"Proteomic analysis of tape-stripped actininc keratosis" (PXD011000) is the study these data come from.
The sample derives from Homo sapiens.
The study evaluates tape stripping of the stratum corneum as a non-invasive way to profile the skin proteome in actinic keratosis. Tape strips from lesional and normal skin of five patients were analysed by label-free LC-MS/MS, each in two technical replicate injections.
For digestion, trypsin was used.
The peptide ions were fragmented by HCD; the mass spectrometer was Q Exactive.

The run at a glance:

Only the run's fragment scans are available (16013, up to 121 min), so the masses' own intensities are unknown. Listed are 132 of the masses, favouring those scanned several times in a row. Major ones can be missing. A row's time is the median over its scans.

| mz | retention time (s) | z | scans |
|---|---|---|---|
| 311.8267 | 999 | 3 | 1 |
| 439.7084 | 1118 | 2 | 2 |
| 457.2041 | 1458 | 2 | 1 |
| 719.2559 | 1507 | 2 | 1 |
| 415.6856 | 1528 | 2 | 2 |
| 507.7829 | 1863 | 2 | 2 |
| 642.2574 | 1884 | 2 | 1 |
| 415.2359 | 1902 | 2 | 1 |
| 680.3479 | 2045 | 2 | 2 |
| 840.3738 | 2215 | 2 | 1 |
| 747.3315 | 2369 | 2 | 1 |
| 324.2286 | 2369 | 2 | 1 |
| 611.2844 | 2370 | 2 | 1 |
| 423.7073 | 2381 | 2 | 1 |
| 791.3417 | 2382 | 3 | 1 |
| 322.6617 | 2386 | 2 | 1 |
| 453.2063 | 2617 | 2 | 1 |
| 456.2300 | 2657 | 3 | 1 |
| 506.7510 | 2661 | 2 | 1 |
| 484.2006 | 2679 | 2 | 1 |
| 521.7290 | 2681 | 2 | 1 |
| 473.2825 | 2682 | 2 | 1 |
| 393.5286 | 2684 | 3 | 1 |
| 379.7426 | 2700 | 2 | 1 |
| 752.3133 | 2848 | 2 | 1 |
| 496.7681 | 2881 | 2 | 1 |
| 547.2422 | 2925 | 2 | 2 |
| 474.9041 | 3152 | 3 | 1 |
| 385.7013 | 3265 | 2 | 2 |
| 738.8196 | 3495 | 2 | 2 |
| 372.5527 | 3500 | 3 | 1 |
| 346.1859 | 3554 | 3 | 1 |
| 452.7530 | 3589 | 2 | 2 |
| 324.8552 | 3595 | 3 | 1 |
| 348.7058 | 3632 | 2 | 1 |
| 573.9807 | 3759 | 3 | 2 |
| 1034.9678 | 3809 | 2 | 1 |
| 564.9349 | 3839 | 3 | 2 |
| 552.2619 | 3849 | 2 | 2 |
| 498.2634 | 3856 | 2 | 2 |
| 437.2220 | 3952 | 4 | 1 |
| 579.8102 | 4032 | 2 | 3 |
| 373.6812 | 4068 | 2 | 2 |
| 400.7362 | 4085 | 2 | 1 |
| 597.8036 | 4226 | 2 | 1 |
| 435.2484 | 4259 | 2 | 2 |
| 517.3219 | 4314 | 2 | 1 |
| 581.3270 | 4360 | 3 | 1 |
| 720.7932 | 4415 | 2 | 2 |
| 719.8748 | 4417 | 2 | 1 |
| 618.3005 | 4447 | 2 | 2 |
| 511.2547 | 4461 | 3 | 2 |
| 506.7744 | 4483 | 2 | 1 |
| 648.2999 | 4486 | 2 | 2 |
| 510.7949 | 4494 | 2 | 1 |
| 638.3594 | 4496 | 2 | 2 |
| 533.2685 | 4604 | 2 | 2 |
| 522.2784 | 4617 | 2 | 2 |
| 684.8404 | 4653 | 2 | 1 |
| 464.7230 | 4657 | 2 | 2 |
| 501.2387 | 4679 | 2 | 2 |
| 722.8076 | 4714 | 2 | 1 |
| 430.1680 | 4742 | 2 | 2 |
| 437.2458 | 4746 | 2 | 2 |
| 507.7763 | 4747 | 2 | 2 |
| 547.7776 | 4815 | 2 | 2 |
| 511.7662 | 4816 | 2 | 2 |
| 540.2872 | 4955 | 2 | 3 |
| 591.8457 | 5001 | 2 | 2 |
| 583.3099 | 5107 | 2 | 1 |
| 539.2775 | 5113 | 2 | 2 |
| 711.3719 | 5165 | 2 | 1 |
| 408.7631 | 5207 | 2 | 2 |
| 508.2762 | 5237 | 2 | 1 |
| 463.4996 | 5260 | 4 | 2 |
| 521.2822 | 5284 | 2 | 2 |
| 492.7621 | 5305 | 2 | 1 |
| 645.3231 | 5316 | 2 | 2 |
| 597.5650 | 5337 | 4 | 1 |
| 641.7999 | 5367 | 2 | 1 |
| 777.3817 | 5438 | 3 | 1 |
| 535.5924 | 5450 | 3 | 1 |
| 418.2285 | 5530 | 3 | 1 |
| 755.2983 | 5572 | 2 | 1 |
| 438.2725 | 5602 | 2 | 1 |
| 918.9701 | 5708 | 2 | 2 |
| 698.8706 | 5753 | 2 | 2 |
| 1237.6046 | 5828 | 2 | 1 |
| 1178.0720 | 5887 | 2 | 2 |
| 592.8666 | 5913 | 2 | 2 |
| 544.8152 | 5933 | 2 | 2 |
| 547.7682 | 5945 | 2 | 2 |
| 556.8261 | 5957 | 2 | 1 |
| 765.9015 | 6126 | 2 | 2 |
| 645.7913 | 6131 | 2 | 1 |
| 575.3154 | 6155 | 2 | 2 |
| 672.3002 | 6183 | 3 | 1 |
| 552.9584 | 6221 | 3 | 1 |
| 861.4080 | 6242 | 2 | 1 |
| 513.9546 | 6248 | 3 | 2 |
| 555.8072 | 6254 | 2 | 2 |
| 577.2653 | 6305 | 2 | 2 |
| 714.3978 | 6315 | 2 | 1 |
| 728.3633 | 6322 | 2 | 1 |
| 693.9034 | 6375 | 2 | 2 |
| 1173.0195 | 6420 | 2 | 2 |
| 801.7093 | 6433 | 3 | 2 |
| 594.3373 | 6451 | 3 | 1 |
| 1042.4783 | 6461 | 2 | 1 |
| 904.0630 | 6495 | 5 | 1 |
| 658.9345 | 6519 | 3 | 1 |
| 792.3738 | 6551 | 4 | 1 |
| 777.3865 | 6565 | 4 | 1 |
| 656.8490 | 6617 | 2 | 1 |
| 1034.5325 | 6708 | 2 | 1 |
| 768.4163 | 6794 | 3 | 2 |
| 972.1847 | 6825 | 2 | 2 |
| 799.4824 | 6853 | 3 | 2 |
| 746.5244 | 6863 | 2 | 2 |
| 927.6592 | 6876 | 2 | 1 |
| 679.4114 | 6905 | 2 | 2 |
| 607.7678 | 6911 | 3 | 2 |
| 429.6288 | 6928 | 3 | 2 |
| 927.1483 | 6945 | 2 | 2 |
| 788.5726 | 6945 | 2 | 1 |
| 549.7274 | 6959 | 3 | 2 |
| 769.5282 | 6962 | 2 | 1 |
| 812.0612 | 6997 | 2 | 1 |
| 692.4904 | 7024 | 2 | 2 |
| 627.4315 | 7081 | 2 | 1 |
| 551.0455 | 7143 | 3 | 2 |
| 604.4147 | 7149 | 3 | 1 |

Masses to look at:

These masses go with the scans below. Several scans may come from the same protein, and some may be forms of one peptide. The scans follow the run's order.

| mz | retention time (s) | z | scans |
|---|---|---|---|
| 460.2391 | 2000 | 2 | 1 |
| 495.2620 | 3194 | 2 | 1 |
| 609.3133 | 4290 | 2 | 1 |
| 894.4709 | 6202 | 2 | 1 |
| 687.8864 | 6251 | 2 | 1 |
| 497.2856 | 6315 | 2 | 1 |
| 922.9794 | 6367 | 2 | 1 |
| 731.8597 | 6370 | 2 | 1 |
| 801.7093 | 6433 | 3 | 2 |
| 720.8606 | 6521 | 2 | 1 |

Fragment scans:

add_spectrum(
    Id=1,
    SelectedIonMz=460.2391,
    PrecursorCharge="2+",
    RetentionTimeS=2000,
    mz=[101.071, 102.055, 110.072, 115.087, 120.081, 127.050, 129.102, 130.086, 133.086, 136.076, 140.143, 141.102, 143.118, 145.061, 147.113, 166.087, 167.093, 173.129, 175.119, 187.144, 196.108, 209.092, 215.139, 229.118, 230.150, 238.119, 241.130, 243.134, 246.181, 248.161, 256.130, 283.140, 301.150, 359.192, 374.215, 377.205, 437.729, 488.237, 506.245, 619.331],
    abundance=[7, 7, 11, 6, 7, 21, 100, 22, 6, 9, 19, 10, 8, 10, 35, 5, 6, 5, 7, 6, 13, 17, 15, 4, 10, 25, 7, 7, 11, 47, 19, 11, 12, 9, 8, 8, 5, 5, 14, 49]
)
Likeliest peptide: [Carbamidomethyl]-DKLEETK - 90%
Source protein: Serpin B5 (SERPINB5, P36952)
Assigned peaks:
129.102  y1-18
619.331  y5
248.161  y2
147.113  y1
130.086  y1-17
506.245  y4
301.150  b2
283.140  b2-18
230.150  y2-18
145.061  a1
359.192  y3-18
374.215  y6^2
377.205  y3
102.055  imm(E)
488.237  y4-18

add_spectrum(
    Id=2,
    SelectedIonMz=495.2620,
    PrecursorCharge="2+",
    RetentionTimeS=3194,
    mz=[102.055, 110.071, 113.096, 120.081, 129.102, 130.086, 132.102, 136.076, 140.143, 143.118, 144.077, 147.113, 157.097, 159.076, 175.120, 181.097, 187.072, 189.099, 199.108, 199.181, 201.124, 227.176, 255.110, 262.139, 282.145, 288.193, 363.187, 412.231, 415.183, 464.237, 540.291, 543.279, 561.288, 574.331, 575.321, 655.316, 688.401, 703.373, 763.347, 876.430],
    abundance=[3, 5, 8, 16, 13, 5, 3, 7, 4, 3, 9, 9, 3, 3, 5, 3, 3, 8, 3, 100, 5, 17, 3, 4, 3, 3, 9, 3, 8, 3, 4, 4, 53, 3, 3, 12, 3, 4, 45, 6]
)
Likeliest peptide: LISDPTTDK - 99%
Source protein: Insulin-degrading enzyme (IDE, P14735)
Assigned peaks:
199.181  a2
561.288  y5
763.347  y7
227.176  b2
129.102  y1-18
147.113  y1
363.187  y3
415.183  internal DPTT
876.430  y8
130.086  y1-17
201.124  internal IS
543.279  y5-18
262.139  y2
181.097  internal PT-18
199.108  internal PT
464.237  y4

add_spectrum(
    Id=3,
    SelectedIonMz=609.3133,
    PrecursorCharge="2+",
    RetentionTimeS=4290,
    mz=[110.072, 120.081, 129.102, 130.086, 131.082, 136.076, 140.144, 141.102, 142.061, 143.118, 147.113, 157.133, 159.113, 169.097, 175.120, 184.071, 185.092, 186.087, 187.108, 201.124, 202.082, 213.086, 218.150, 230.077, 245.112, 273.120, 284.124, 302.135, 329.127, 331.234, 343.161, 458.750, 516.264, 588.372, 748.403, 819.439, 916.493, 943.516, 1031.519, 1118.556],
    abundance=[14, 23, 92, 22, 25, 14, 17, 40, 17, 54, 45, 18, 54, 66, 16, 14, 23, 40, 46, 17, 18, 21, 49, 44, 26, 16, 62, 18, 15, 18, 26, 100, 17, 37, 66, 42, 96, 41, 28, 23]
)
Likeliest peptide: VSDPAC[Carbamidomethyl]GSIIAK - 99%
Source protein: Deoxyribonuclease-1-like 2 (DNASE1L2, Q92874)
Assigned peaks:
458.750  y9^2
916.493  y9
129.102  y1-18
748.403  y7
169.097  b2-18
284.124  b3-18
159.113  a2
218.150  y2
187.108  b2
147.113  y1
819.439  y8
588.372  y6
1031.519  y10
185.092  internal DP-28
1118.556  y11
130.086  y1-17
213.086  internal DP
302.135  b3
331.234  y3
201.124  y2-17
516.264  y10^2
329.127  internal PAC[Carbamidomethyl]

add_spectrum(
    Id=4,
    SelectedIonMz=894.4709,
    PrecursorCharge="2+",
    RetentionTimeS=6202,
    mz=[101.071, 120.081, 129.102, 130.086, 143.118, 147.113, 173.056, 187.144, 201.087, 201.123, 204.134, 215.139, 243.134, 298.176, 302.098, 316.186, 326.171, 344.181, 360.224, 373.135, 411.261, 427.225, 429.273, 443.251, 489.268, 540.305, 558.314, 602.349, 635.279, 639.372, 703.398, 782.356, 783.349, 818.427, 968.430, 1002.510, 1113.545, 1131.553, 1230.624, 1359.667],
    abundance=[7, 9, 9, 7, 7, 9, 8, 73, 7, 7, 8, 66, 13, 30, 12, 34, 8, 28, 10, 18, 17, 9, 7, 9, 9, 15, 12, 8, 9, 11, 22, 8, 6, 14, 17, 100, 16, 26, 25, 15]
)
Likeliest peptide: TITLEVEPSDTIENVK - 99%
Source protein: Ubiquitin-ribosomal protein eL40 fusion protein (UBA52, P62987) (or a close relative)
Assigned peaks:
1002.510  y9
187.144  a2
215.139  b2
316.186  b3
298.176  b3-18
344.181  internal TLE
1131.553  y10
1230.624  y11
703.398  y6
411.261  b4-18
1113.545  y10-18
1359.667  y12
540.305  b5-18
818.427  y7
243.134  internal LE
558.314  b5
639.372  b6-18
360.224  y3
129.102  y1-18
443.251  internal TLEV
489.268  y4
147.113  y1
602.349  y5
326.171  internal VEP
429.273  b4
130.086  y1-17

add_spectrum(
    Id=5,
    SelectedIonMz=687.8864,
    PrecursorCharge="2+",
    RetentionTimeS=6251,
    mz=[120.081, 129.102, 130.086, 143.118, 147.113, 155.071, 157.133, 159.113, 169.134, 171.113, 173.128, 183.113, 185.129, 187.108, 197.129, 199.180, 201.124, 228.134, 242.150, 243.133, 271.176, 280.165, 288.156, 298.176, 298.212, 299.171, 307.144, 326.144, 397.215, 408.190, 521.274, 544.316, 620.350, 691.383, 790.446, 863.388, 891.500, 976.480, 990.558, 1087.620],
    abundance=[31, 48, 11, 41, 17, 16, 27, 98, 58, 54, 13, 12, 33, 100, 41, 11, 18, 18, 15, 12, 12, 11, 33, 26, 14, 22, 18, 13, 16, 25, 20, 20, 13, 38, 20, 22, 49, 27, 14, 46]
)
Likeliest peptide: SVTPVTVAVITC[Carbamidomethyl]K - 99%
Source protein: Interleukin-36 gamma (IL36G, Q9NZH8)
Assigned peaks:
187.108  b2
159.113  a2
169.134  internal PV-28
171.113  internal VA
891.500  y8
129.102  y1-18
1087.620  y10
197.129  internal PV
143.118  internal VA-28
691.383  y6
288.156  b3
298.176  internal VTP
408.190  y3
544.316  y10^2
521.274  y4
790.446  y7
201.124  internal VT
307.144  y2
147.113  y1
990.558  y9
173.128  internal VT-28
620.350  y5
183.113  internal VT-18
130.086  y1-17
280.165  internal VTP-18

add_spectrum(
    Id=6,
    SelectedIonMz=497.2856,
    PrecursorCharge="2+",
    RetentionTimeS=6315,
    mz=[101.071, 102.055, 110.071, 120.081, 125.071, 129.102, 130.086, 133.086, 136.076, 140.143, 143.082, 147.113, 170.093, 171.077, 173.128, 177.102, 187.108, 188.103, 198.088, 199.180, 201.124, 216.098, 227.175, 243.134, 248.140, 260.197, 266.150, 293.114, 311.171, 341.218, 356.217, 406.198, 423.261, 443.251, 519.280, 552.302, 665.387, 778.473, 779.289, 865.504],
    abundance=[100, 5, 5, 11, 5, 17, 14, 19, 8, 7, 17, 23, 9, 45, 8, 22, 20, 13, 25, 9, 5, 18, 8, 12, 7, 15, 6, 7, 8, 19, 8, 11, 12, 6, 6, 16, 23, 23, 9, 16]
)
Likeliest peptide: [Carbamidomethyl]-ASLIEYIK - 85%; another sequence or form - 15%
Source protein: Carboxypeptidase M (CPM, P14384)
Assigned peaks:
101.071  a1
198.088  b2-18
778.473  y6
147.113  y1
665.387  y5
216.098  b2
129.102  y1-18
865.504  y7
552.302  y4
260.197  y2
130.086  y1-17
188.103  a2
243.134  internal IE
423.261  y3
406.198  internal IEY
199.180  internal LI-28
173.128  internal SL-28
356.217  internal LIE
311.171  b3-18
136.076  imm(Y)
227.175  internal LI
293.114  internal EY
519.280  internal LIEY
443.251  internal SLIE
201.124  internal SL
102.055  imm(E)

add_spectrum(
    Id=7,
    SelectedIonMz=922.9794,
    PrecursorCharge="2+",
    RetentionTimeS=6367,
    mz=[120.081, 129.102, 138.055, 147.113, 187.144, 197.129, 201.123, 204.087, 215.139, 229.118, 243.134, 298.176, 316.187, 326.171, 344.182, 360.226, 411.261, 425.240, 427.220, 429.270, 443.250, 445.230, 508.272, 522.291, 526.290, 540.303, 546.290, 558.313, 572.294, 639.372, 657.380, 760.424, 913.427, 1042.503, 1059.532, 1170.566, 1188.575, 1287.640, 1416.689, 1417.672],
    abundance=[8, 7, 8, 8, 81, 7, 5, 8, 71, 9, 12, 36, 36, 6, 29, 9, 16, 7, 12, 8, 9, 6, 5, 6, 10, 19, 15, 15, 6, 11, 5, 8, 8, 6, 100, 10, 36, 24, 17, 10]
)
Compared with scan 4, this peptide measures about 57.02 Da heavier. Recurring here: that scan's b2, b3, b4, b5, y1 and y3. Moved by the same mass: that scan's y4 to 546.290, y6 to 760.424, y9 to 1059.532, y10 to 1188.575, y11 to 1287.640.
Likeliest peptide: TITLEVEPSDTIE[Carbamidomethyl]NVK - 90%
Source protein: Ubiquitin-ribosomal protein eL40 fusion protein (UBA52, P62987) (or a close relative)
Assigned peaks:
1059.532  y9
187.144  a2
215.139  b2
316.187  b3
1188.575  y10
298.176  b3-18
344.182  internal TLE
1287.640  y11
540.303  b5-18
1416.689  y12
411.261  b4-18
558.313  b5
546.290  y4
243.134  internal LE
639.372  b6-18
1170.566  y10-18
443.250  internal TLEV
229.118  internal EV
360.226  y3
147.113  y1
429.270  b4
760.424  y6
129.102  y1-18
197.129  b2-18
1042.503  y9-17
326.171  internal VEP
657.380  b6
201.123  internal EV-28

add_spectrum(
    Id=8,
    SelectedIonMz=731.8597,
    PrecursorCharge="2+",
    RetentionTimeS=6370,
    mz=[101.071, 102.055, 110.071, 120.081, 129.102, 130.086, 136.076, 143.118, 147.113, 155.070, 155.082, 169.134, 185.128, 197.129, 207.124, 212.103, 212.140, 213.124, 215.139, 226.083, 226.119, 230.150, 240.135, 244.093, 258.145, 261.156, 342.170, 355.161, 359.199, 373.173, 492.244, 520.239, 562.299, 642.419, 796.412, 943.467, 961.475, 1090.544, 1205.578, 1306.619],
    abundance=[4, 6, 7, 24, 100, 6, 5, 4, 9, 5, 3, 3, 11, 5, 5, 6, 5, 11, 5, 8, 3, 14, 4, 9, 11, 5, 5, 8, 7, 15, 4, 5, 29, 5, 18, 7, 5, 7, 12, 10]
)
Likeliest peptide: [Carbamidomethyl]-VTDFFPHPGFNK - 85%; another sequence or form - 15%
Source protein: Kallikrein-9 (KLK9, Q9UKQ9)
Assigned peaks:
129.102  a1
562.299  y5
120.081  imm(F)
796.412  y7
373.173  b3
230.150  a2
1205.578  y10
258.145  b2
1306.619  y11
147.113  y1
355.161  b3-18
110.071  imm(H)
1090.544  y9
130.086  y1-17
520.239  b4
261.156  y2
240.135  b2-18
492.244  a4
155.082  internal PG

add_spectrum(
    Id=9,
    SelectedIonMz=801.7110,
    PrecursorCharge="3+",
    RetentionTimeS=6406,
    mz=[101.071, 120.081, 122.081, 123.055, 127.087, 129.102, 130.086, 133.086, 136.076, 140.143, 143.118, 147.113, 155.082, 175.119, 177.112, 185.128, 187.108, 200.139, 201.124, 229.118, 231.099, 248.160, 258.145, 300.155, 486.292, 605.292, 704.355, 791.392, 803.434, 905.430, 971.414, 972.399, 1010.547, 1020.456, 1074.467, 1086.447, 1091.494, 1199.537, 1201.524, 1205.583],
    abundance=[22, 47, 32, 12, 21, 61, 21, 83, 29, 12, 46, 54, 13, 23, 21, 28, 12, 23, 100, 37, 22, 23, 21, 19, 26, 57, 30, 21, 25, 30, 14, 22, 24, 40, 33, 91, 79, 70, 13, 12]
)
Likeliest peptide: DLTDGH[Carbamidomethyl]FENILADNSVNDQTK - 50%; DLTDGHFE[Carbamidomethyl]NILADNSVNDQTK - 15%; DLTD[Carbamidomethyl]GHFENILADNSVNDQTK - 5%; another sequence or form - 30%
These differ only in where the modification sits.
Source protein: Serpin B5 (SERPINB5, P36952), if the peptide is right
Assigned peaks, assuming the first:
201.124  a2
1086.447  b9
1091.494  y10
1199.537  b10
129.102  y1-18
605.292  y5
147.113  y1
120.081  imm(F)
1020.456  y9
229.118  b2
1074.467  y10-17
905.430  y8
704.355  y6
185.128  internal LA
248.160  y2
101.071  imm(Q)
972.399  b8
791.392  y7
130.086  y1-17
300.155  internal LAD
187.108  internal SV

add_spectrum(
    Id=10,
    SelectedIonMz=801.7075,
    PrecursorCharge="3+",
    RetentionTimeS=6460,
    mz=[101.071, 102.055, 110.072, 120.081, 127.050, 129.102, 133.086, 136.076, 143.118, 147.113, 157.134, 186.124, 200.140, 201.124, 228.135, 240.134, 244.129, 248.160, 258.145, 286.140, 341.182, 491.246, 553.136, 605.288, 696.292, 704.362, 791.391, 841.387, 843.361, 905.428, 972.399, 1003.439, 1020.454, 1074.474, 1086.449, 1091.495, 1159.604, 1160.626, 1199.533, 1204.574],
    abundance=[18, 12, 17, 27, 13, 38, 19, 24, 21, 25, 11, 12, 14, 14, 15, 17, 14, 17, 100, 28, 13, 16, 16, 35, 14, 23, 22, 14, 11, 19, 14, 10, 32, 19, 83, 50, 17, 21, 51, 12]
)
Likeliest peptide: [Carbamidomethyl]-DLTDGHFENILADNSVNDQTK - 65%; D[Carbamidomethyl]LTDGHFENILADNSVNDQTK - 5%; another sequence or form - 30%
These differ only in where the modification sits.
Source protein: Serpin B5 (SERPINB5, P36952), if the peptide is right
Assigned peaks, assuming the first:
258.145  a2
1086.449  b9
1199.533  b10
1091.495  y10
129.102  y1-18
605.288  y5
1020.454  y9
286.140  b2
120.081  imm(F)
147.113  y1
704.362  y6
791.391  y7
905.428  y8
1074.474  y10-17
101.071  imm(Q)
248.160  y2
110.072  imm(H)
491.246  y4
228.135  internal NI
972.399  b8
200.140  internal NI-28
696.292  b6
1204.574  y11
102.055  imm(E)
843.361  b7
1003.439  y9-17

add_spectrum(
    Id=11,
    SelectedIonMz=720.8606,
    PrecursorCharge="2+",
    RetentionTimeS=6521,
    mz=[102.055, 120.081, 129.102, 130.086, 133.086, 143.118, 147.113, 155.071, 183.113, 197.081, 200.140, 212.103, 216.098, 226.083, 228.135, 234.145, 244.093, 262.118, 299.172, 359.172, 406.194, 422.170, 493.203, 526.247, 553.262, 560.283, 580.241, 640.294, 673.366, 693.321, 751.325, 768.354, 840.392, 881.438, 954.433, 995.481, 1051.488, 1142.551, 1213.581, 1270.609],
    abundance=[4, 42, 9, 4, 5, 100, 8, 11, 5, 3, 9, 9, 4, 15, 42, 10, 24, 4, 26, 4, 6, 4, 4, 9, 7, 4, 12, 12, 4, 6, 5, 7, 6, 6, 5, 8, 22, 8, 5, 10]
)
Likeliest peptide: [Carbamidomethyl]-IGAFNIQSFGDSK - 85%; another sequence or form - 15%
Source protein: Deoxyribonuclease-1-like 2 (DNASE1L2, Q92874)
Assigned peaks:
143.118  a1
120.081  imm(F)
228.135  b2
299.172  b3
640.294  y6
1270.609  y12
234.145  y2
129.102  y1-18
200.140  a2
1142.551  y10
147.113  y1
995.481  y9
553.262  y5
768.354  y7
406.194  y4
881.438  y8
1213.581  y11
751.325  y7-17
262.118  internal FN
216.098  internal QS
560.283  b5
130.086  y1-17
673.366  b6

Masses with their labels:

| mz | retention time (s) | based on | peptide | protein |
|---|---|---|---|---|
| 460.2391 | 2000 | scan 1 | [Carbamidomethyl]-DKLEETK | SERPINB5 |
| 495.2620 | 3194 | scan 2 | LISDPTTDK | IDE |
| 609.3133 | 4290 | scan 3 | VSDPAC[Carbamidomethyl]GSIIAK | DNASE1L2 |
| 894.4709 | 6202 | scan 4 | TITLEVEPSDTIENVK | UBA52 (or a close relative) |
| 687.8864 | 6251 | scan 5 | SVTPVTVAVITC[Carbamidomethyl]K | IL36G |
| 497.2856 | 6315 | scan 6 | [Carbamidomethyl]-ASLIEYIK | CPM |
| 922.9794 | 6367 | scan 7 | TITLEVEPSDTIE[Carbamidomethyl]NVK | UBA52 (or a close relative) |
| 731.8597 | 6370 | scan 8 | [Carbamidomethyl]-VTDFFPHPGFNK | KLK9 |
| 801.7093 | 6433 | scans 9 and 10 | [Carbamidomethyl]-DLTDGHFENILADNSVNDQTK (uncertain) | SERPINB5, if the peptide is right |
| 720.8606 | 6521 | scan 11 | [Carbamidomethyl]-IGAFNIQSFGDSK | DNASE1L2 |

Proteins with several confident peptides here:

- Scans 3 and 11: 2 peptides of Deoxyribonuclease-1-like 2 (DNASE1L2, Q92874). These scans cover residues 24-48 of its 299 residues.